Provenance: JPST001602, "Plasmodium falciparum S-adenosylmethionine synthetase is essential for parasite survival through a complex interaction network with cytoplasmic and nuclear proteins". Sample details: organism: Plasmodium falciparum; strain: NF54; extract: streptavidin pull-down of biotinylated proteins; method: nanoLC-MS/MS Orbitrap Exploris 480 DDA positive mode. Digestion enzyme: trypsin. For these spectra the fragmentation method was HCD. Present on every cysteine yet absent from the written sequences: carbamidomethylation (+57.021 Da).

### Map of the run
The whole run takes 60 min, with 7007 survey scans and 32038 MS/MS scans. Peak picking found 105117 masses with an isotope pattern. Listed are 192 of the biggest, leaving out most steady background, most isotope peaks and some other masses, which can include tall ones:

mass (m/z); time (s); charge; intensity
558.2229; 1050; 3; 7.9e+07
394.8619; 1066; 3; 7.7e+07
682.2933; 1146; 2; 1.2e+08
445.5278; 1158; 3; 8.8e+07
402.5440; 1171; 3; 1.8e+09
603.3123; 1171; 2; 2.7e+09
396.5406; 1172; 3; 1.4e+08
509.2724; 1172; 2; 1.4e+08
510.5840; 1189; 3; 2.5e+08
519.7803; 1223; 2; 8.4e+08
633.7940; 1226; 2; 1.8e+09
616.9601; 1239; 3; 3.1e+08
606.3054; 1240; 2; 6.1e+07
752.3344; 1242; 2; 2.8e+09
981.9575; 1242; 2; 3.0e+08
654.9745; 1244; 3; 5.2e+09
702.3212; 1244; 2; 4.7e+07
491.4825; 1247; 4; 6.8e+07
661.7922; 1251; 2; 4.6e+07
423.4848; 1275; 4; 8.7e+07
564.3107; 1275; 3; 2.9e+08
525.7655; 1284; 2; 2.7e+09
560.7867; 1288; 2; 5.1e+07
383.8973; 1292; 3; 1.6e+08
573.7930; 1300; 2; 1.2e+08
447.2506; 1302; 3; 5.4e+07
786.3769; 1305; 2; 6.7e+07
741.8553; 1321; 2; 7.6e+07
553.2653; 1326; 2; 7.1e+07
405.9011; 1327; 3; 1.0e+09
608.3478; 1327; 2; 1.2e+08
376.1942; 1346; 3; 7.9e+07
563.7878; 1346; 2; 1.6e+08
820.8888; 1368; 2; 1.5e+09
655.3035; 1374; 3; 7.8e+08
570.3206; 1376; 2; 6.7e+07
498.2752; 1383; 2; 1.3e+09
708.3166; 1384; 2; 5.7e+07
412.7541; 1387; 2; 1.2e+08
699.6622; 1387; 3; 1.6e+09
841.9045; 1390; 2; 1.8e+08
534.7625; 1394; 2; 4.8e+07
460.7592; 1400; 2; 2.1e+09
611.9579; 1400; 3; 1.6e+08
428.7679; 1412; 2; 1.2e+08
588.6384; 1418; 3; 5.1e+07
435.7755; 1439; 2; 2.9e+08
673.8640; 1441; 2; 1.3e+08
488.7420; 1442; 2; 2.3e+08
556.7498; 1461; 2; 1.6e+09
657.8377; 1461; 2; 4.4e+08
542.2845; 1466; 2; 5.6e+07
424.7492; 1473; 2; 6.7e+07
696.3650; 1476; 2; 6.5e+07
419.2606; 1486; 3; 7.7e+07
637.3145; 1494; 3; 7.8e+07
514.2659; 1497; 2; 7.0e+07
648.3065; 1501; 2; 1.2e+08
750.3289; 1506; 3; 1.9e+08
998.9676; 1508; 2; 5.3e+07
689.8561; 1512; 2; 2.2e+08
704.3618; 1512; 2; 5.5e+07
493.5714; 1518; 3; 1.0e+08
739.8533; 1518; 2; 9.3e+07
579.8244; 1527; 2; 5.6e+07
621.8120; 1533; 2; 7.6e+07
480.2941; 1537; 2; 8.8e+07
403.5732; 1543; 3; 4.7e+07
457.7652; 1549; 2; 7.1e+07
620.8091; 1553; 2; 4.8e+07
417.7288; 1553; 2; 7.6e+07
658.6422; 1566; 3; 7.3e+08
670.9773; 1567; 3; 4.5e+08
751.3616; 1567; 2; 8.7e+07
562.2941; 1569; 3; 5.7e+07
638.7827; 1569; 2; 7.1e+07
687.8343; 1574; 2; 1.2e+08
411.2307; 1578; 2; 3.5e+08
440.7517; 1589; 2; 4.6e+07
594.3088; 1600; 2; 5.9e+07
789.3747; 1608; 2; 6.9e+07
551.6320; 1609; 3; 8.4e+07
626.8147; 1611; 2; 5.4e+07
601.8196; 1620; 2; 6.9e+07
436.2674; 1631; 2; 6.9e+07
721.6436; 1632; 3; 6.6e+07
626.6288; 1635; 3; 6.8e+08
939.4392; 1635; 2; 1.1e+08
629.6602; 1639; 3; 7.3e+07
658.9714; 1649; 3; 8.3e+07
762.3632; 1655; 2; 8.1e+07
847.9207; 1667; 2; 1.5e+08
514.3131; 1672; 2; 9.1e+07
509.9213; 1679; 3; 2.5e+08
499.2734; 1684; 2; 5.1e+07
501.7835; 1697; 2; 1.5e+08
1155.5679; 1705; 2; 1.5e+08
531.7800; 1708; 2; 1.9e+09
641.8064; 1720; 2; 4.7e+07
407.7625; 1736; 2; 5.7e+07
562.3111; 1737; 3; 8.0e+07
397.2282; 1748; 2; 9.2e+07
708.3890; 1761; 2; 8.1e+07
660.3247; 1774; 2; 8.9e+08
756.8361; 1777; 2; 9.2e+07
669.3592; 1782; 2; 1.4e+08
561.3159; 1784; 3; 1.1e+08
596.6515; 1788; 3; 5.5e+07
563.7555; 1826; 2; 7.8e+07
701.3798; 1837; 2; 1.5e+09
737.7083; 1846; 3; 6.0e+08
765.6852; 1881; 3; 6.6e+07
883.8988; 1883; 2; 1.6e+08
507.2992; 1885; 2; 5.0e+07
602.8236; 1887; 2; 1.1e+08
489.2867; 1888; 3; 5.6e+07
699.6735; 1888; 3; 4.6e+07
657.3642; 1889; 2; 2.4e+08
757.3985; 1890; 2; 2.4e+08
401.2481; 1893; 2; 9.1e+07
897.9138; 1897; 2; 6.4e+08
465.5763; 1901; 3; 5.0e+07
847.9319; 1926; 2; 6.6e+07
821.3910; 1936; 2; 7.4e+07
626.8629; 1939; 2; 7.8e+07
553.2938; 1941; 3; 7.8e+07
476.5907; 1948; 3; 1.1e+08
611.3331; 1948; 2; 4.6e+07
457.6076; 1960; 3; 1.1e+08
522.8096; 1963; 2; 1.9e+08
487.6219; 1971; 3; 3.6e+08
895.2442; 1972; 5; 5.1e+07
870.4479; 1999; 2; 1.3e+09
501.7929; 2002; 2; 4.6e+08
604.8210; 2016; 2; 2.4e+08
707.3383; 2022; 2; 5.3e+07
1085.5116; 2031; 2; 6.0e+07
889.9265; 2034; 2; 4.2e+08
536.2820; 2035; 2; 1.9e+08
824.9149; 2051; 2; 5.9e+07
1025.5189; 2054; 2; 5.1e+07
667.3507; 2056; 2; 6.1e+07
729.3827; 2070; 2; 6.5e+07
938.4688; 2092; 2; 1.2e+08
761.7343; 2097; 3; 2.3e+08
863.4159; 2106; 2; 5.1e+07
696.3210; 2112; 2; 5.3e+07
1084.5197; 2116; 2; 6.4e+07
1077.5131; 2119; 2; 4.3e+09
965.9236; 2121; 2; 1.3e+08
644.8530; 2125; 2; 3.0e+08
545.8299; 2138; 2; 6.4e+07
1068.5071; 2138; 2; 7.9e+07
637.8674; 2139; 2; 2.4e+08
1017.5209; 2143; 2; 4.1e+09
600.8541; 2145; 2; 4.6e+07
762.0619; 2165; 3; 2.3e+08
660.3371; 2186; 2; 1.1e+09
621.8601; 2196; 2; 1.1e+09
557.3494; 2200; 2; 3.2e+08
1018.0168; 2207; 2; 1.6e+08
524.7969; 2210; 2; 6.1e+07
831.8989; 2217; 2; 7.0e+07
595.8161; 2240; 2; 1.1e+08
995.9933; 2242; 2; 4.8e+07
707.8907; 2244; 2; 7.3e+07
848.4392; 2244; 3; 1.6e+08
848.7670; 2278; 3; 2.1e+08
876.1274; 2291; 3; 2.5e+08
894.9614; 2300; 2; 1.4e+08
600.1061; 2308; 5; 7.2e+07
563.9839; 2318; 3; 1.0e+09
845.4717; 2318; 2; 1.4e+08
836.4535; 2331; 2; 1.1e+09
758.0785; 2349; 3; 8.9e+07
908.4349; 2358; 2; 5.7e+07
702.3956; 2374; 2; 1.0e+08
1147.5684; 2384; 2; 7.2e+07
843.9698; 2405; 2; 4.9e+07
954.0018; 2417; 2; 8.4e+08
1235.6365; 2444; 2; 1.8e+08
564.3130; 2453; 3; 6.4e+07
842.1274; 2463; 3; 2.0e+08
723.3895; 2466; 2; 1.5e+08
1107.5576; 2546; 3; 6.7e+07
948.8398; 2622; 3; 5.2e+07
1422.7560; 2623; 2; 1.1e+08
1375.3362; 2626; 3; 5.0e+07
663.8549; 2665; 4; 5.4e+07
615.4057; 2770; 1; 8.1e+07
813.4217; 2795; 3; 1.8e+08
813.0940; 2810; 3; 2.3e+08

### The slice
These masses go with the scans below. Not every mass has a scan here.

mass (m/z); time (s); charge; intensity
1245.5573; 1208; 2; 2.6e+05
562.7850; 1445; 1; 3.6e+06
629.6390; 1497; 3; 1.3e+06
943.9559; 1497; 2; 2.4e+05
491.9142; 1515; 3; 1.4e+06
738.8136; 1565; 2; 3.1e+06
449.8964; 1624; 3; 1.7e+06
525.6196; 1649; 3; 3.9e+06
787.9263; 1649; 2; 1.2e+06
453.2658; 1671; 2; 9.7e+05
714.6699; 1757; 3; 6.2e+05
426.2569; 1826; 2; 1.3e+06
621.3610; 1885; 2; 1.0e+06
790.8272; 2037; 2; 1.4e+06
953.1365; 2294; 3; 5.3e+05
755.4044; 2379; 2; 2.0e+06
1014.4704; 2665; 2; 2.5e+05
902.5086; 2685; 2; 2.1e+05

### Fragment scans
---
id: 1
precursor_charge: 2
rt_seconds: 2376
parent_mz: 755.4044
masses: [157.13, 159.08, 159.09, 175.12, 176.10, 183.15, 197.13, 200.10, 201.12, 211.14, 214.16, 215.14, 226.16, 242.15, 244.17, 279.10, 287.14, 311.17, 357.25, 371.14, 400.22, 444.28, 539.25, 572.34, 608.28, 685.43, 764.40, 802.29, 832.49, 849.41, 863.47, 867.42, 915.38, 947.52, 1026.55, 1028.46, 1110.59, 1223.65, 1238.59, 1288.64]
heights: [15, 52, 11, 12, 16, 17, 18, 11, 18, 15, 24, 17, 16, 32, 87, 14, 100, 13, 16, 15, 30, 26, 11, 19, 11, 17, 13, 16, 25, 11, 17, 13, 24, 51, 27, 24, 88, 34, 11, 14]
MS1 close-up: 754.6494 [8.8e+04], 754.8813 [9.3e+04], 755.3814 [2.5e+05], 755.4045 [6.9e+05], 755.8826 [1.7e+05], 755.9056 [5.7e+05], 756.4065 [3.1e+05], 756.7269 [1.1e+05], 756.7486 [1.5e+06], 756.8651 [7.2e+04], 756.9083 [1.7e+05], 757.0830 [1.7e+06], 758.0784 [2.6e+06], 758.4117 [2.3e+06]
Ions assigned:
mz,ion
244.17,y2
357.25,y3
444.28,y4
572.34,y5
685.43,y6
832.49,y7
947.52,y8
1110.59,y9
1223.65,y10
159.08,b2
287.14,b3
400.22,b4
226.16,y2-H2O
183.15,LP-CO internal
200.10,AQ internal
201.12,SL internal
211.14,LP internal
214.16,QL-CO internal
242.15,QL internal
279.10,YD internal
539.25,LYDF internal
Matches:
1. SAQLYDFIQSLPK: 99%

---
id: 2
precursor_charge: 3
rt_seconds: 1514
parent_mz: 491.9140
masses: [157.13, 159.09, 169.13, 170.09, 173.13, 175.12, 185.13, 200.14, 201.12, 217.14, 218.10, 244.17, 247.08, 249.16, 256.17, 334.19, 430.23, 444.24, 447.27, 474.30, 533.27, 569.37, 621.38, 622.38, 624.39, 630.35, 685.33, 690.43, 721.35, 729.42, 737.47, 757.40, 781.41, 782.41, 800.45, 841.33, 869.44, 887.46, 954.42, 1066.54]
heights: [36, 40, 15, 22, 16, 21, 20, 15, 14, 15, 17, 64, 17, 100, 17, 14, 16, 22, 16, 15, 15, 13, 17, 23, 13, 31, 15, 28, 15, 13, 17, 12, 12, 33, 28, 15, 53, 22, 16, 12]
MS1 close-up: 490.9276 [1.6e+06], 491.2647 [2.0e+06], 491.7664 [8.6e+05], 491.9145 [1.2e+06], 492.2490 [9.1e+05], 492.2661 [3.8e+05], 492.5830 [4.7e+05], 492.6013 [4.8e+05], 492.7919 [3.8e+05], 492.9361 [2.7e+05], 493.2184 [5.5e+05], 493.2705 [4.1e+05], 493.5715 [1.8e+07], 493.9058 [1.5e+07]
Ions assigned:
mz,ion
244.17,y2
690.43,y6
1066.54,y9
249.16,a2
334.19,PHV internal
447.27,PHVI internal
Matches:
1. YIMDTCPHVIPK: 90%

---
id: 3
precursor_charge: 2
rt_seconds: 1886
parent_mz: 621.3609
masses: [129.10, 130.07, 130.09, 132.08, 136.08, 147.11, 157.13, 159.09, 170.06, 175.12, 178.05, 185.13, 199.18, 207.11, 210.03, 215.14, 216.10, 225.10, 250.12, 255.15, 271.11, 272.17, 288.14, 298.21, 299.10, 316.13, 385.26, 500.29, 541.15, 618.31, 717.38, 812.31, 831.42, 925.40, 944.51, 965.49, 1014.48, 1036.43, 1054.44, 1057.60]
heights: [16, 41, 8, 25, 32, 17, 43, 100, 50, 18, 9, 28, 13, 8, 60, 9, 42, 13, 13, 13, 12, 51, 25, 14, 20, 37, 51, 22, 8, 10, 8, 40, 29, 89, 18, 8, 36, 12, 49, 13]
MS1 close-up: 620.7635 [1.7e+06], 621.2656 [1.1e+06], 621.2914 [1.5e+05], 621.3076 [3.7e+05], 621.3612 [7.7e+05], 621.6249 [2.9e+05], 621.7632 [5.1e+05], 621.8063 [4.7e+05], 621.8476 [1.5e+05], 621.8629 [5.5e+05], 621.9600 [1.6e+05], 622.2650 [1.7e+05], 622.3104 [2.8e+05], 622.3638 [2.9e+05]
Ions assigned:
mz,ion
147.11,y1
618.31,y5
717.38,y6
831.42,y7
944.51,y8
1057.60,y9
185.13,b2
298.21,b3
129.10,y1-H2O
130.09,y1-NH3
965.49,b9-NH3
157.13,a2
Matches:
1. AILLNVDENLK: 99%

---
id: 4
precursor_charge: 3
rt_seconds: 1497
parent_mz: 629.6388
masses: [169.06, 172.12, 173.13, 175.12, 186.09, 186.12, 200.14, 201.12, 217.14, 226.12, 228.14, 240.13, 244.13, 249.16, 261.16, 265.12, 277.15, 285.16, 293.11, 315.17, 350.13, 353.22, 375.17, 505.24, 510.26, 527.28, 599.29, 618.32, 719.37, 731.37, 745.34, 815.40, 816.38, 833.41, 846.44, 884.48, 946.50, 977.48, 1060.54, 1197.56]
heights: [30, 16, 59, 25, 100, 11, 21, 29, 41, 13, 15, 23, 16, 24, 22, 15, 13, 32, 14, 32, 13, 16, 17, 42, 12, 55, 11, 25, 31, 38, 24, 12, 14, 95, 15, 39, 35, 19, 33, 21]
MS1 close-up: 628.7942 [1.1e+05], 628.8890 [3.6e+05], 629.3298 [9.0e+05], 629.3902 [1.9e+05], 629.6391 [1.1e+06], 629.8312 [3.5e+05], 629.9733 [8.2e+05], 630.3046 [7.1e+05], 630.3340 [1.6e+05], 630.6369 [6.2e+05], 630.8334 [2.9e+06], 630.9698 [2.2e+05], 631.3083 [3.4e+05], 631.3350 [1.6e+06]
Ions assigned:
mz,ion
261.16,y2
846.44,y7
977.48,y8
1197.56,y10
599.29,y10++
745.34,y12++
186.09,b2
285.16,b3
244.13,y2-NH3
169.06,b2-NH3
350.13,YEG internal
Matches:
1. ANVLYEGYMNKDDINK: 90%

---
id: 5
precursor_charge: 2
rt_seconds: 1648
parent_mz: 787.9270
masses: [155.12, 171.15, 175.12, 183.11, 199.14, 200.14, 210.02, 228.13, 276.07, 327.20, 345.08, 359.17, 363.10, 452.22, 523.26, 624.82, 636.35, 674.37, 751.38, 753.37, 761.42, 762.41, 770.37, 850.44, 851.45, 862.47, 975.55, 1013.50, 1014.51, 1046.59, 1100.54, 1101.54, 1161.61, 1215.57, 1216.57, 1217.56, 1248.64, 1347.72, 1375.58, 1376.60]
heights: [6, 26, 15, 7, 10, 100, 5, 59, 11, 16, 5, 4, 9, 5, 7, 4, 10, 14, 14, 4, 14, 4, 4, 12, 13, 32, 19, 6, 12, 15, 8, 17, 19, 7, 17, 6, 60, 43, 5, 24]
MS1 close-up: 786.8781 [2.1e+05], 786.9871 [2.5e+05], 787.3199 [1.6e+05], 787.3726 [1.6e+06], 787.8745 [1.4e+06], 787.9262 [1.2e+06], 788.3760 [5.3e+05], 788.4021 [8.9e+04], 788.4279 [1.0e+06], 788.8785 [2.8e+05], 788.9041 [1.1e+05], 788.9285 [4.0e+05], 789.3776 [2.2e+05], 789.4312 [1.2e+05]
Ions assigned:
mz,ion
175.12,y1
761.42,y6
862.47,y7
975.55,y8
1046.59,y9
1161.61,y10
1248.64,y11
624.82,y11++
1347.72,y12
674.37,y12++
228.13,b2
327.20,b3
200.14,a2
Matches:
1. NIVSDALTSEEIKR: 99%
Probably mixed in: VVCDSYVDLAYNR [z=2] - b2 199.14, b3 359.17, y4 523.26, y5 636.35, y6 751.38, y7 850.44, y9 1100.54, y10 1215.57

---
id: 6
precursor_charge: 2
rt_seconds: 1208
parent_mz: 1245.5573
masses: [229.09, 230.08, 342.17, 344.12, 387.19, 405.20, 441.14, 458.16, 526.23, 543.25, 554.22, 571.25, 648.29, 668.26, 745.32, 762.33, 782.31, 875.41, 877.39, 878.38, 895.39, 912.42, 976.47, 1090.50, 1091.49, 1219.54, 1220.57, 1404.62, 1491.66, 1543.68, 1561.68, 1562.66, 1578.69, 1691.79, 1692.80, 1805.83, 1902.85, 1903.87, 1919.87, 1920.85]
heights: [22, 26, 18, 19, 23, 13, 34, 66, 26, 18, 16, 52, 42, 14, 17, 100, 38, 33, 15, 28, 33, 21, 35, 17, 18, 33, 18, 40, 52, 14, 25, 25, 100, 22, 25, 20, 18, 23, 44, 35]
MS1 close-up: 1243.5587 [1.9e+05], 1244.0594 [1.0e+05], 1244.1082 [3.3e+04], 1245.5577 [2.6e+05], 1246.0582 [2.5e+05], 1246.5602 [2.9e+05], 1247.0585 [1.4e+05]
Ions assigned:
mz,ion
405.20,y3
648.29,y5
762.33,y6
875.41,y7
976.47,y8
1090.50,y9
1219.54,y10
1404.62,y12
1491.66,y13
1578.69,y14
1691.79,y15
1805.83,y16
1919.87,y17
230.08,b2
344.12,b3
458.16,b4
571.25,b5
912.42,b8
387.19,y3-H2O
1561.68,y14-NH3
1902.85,y17-NH3
441.14,b4-NH3
554.22,b5-NH3
668.26,b6-NH3
782.31,b7-NH3
895.39,b8-NH3
229.09,NN internal
1091.49,y9 13C
1692.80,y15 13C
1903.87,y17-NH3 13C
Matches:
1. NDNNINNLSSGQENTINNEEEK: 99%

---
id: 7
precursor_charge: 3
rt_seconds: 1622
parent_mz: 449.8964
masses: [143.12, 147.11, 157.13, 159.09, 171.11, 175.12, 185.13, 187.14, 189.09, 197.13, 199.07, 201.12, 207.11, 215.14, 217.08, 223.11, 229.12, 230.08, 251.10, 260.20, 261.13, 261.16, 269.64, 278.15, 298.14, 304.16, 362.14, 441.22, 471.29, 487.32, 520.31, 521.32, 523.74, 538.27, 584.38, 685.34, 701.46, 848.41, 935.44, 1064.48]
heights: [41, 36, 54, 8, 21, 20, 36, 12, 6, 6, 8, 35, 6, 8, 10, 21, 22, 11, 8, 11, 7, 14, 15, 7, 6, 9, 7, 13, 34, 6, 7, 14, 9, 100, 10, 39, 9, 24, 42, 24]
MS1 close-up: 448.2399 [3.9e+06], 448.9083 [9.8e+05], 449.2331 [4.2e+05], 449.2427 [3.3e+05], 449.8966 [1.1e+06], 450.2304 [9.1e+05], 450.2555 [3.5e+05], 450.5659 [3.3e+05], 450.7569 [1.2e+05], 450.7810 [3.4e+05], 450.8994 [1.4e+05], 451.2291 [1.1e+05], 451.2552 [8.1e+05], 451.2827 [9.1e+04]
Ions assigned:
mz,ion
175.12,y1
304.16,y2
441.22,y3
538.27,y4
269.64,y4++
685.34,y5
848.41,y6
935.44,y7
1064.48,y8
185.13,b2
261.13,y4-NH3++
523.74,y8-H2O++
157.13,a2
143.12,AV-CO internal
171.11,AV internal
189.09,ES-CO internal
199.07,ES-H2O internal
201.12,VE-CO internal
217.08,ES internal
223.11,SY-CO internal
229.12,VE internal
251.10,SY internal
Matches:
1. LAVESYFPHER: 99%

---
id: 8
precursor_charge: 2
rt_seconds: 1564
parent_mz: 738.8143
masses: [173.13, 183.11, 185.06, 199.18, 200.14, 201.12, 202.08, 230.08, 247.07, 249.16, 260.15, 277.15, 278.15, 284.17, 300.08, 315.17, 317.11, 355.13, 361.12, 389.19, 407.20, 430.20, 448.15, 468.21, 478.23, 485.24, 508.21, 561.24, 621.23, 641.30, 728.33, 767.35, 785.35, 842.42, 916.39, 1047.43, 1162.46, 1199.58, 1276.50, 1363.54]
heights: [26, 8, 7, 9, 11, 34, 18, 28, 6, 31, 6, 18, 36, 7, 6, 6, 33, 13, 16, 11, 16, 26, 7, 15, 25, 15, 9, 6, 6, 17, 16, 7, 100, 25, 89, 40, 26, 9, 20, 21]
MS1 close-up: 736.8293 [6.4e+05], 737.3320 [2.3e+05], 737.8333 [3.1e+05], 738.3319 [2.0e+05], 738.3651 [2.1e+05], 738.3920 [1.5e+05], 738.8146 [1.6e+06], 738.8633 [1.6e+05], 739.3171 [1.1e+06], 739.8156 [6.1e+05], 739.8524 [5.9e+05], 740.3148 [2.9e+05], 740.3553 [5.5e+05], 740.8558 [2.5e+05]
Ions assigned:
mz,ion
278.15,y2
407.20,y3
478.23,y4
641.30,y5
728.33,y6
785.35,y7
916.39,y8
1047.43,y9
1162.46,y10
1276.50,y11
1363.54,y12
201.12,b2
315.17,b3
430.20,b4
260.15,y2-H2O
389.19,y3-H2O
767.35,y7-H2O
183.11,b2-H2O
173.13,a2
202.08,SN internal
230.08,ND internal
247.07,DM internal
317.11,SND internal
361.12,NDM internal
448.15,SNDM internal
Matches:
1. LSNDMMGSYAEMK: 99%

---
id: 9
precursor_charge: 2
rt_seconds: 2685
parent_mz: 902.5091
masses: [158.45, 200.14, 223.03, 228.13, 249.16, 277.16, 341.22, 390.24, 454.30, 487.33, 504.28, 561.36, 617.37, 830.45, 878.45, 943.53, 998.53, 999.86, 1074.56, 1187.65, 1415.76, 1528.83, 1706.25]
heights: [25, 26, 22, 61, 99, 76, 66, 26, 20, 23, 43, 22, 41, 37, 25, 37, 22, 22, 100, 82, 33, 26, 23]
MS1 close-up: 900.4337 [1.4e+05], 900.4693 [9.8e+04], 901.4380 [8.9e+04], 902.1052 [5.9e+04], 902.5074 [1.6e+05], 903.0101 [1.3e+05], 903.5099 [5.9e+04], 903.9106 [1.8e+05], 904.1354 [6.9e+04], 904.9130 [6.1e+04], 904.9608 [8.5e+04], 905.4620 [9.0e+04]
Ions assigned:
mz,ion
487.33,y4
830.45,y7
943.53,y8
1074.56,y9
1187.65,y10
277.16,b2
390.24,b3
504.28,b4
617.37,b5
249.16,a2
200.14,IN-CO internal
228.13,IN internal
341.22,LIN internal
454.30,LINL internal
Matches:
1. YLINLIMLNNDINIK: 99%

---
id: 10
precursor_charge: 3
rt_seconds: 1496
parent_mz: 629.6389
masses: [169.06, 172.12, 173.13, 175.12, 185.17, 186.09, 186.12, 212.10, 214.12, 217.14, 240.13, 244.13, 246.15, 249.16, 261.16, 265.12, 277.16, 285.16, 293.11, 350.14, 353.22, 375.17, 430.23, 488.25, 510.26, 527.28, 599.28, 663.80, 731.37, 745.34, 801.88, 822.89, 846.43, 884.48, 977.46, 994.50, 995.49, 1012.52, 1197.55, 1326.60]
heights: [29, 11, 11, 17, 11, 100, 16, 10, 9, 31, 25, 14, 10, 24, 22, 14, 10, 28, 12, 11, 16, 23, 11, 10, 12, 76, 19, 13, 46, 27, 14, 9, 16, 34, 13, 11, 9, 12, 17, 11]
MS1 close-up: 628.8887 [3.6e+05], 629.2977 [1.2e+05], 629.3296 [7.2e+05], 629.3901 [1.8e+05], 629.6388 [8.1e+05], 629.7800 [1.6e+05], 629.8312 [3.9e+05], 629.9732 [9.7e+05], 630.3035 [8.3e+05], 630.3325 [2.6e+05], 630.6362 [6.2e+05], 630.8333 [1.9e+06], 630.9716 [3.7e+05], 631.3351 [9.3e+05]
The same precursor as scan 4 and at about the same time. Recurring here: scan 4's b2, b3, y2, y7, y8, y10, y10++ and y12++.
Ions assigned:
mz,ion
261.16,y2
846.43,y7
977.46,y8
1197.55,y10
599.28,y10++
1326.60,y11
663.80,y11++
745.34,y12++
801.88,y13++
186.09,b2
285.16,b3
244.13,y2-NH3
169.06,b2-NH3
350.14,YEG internal
Matches:
1. ANVLYEGYMNKDDINK: 99%

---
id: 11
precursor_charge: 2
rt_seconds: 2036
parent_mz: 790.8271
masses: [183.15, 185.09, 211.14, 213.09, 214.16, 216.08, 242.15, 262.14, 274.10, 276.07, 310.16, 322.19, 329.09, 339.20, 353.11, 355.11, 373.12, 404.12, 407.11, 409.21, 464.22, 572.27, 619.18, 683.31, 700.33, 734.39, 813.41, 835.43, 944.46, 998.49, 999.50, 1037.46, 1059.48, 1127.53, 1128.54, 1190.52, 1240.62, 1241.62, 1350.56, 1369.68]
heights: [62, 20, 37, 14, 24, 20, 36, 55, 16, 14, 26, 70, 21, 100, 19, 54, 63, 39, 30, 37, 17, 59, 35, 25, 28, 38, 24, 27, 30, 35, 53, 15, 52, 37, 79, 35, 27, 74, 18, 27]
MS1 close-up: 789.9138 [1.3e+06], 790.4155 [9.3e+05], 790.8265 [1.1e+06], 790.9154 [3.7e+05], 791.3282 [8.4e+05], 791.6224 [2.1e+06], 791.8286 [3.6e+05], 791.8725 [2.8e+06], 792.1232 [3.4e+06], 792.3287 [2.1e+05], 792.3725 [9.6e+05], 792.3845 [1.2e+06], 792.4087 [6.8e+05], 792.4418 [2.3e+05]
Ions assigned:
mz,ion
262.14,y2
409.21,y3
572.27,y4
700.33,y5
813.41,y6
944.46,y7
1059.48,y8
1190.52,y9
1350.56,y10
683.31,y5-NH3
464.22,y7-NH3++
213.09,b2-H2O
373.12,b3-H2O
619.18,b5-H2O
407.11,CMD internal
Matches:
1. ETCMDMIQYFDK: 99%

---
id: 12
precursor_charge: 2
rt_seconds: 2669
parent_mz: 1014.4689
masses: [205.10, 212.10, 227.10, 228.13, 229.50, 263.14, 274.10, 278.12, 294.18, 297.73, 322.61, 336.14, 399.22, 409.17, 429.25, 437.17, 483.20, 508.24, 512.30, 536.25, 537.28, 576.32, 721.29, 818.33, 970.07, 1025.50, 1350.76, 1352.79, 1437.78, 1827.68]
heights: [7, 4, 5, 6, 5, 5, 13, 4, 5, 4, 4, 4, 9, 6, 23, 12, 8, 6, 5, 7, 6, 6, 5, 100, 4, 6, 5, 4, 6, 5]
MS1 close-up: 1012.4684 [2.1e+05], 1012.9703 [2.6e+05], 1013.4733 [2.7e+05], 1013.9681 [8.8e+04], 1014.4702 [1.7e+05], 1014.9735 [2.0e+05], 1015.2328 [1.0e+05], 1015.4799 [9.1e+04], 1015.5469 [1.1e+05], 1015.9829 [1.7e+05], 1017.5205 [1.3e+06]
Ions assigned:
mz,ion
205.10,y1
336.14,y2
721.29,y6
818.33,y7
274.10,b3
437.17,b4
409.17,a4
399.22,PSTL internal
483.20,PPAGC internal
Matches:
1. SADYVYPSTLLPPAGCMW: 90%

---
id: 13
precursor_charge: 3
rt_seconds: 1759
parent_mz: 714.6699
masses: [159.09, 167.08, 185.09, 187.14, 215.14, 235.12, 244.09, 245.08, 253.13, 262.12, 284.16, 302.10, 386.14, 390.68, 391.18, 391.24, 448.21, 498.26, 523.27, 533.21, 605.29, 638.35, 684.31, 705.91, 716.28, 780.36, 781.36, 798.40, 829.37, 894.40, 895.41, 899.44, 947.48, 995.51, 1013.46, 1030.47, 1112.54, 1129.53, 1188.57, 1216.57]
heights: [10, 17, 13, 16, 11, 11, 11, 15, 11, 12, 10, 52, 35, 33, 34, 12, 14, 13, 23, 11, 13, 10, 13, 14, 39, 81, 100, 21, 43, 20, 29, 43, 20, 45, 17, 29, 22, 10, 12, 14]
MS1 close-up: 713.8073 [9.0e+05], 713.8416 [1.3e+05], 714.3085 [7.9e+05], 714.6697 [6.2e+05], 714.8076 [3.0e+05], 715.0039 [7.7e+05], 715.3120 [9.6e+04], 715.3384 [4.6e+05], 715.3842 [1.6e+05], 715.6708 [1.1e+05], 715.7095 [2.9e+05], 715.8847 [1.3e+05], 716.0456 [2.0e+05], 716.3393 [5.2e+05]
Ions assigned:
mz,ion
638.35,y5
899.44,y7
1030.47,y8
1129.53,y9
1216.57,y10
716.28,b6
829.37,b7
1013.46,b9
1112.54,b10
781.36,y6-NH3
390.68,y6-H2O++
391.18,y6-NH3++
167.08,PS-H2O internal
185.09,PS internal
245.08,ED internal
284.16,PSV internal
Matches:
1. KEDNNDLPSVMTCTNYLK: 90%

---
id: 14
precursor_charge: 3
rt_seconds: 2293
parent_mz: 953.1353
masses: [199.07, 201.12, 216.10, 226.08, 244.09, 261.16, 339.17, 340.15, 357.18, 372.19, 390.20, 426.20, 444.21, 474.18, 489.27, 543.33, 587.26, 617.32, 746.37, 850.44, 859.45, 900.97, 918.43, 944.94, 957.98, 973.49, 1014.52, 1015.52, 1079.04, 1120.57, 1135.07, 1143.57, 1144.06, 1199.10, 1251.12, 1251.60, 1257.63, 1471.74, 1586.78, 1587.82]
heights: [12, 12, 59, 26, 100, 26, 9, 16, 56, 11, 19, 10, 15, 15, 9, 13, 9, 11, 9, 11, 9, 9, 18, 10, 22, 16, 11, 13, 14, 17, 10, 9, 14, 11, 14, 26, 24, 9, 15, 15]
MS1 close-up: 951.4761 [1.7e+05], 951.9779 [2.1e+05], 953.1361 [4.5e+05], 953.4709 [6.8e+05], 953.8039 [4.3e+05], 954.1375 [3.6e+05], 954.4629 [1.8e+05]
Ions assigned:
mz,ion
261.16,y2
390.20,y3
489.27,y4
617.32,y5
746.37,y6
859.45,y7
973.49,y8
1120.57,y9
1257.63,y10
1471.74,y12
1586.78,y13
850.44,y14++
900.97,y15++
957.98,y16++
1014.52,y17++
1079.04,y18++
1143.57,y19++
1251.12,y21++
244.09,b2
357.18,b3
444.21,b4
372.19,y3-H2O
1135.07,y19-NH3++
1199.10,y20-NH3++
226.08,b2-H2O
339.17,b3-H2O
340.15,b3-NH3
426.20,b4-H2O
216.10,a2
201.12,LS internal
474.18,SQEE internal
Matches:
1. NELSQEEINTLDTIHFNLEQVENK: 99%

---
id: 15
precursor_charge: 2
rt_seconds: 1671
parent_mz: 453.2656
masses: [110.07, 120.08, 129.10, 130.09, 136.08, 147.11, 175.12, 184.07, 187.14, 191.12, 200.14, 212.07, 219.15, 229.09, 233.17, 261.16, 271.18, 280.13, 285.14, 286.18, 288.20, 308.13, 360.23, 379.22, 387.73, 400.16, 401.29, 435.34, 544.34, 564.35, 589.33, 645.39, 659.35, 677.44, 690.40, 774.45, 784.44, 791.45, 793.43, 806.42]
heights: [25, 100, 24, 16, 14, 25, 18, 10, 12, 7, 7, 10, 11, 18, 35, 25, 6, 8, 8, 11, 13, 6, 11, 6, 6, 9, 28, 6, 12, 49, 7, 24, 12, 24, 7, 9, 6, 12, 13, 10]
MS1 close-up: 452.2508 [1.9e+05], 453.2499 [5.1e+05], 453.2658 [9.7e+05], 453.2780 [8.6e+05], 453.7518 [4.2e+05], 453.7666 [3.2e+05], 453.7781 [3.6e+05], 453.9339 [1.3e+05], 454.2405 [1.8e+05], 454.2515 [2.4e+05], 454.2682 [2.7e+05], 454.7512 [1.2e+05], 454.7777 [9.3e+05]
Ions assigned:
mz,ion
175.12,y1
288.20,y2
401.29,y3
564.35,y4
677.44,y5
229.09,b2
271.18,y2-NH3
774.45,y6-NH3
387.73,y6-NH3++
212.07,b2-NH3
136.08,imm. Y
Matches:
1. NNLYLLR: 50%
2. NNLYILR: 50%
Mass alone cannot separate the I and L versions.

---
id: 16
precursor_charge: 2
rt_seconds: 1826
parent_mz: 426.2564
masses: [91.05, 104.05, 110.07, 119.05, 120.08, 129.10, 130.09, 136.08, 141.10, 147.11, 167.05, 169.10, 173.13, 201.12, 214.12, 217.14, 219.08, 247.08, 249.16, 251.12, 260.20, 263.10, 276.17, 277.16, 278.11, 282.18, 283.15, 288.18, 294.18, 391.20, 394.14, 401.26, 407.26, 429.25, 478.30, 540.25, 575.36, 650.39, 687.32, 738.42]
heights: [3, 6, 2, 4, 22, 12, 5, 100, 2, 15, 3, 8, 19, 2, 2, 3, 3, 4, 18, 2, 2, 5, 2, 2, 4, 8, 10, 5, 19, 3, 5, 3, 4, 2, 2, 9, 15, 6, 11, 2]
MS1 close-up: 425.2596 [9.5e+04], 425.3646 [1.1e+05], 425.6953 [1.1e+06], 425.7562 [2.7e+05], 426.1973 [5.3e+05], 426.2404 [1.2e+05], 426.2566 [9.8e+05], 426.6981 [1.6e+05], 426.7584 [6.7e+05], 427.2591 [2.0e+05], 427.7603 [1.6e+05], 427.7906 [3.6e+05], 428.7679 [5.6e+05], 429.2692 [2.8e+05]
Ions assigned:
mz,ion
147.11,y1
294.18,y2
407.26,y3
478.30,y4
575.36,y5
288.18,y5++
738.42,y6
277.16,b2
129.10,y1-H2O
130.09,y1-NH3
276.17,y2-H2O
249.16,a2
141.10,PA-CO internal
169.10,PA internal
282.18,PAL internal
429.25,PALF internal
120.08,imm. F
136.08,imm. Y
Matches:
1. IYPALFK: 99%

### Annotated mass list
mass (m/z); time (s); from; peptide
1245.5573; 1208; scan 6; NDNNINNLSSGQENTINNEEEK
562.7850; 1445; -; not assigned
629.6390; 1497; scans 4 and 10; ANVLYEGYMNKDDINK
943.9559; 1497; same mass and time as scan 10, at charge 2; ANVLYEGYMNKDDINK
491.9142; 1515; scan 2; YIMDTCPHVIPK
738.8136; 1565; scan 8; LSNDMMGSYAEMK
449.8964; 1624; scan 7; LAVESYFPHER
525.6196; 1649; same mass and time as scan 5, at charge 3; NIVSDALTSEEIKR
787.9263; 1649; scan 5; NIVSDALTSEEIKR
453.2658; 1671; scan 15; NNLYLLR (I or L uncertain)
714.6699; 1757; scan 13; KEDNNDLPSVMTCTNYLK
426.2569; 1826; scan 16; IYPALFK
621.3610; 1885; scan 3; AILLNVDENLK
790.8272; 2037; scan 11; ETCMDMIQYFDK
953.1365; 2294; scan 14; NELSQEEINTLDTIHFNLEQVENK
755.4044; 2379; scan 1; SAQLYDFIQSLPK
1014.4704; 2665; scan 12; SADYVYPSTLLPPAGCMW
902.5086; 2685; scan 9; YLINLIMLNNDINIK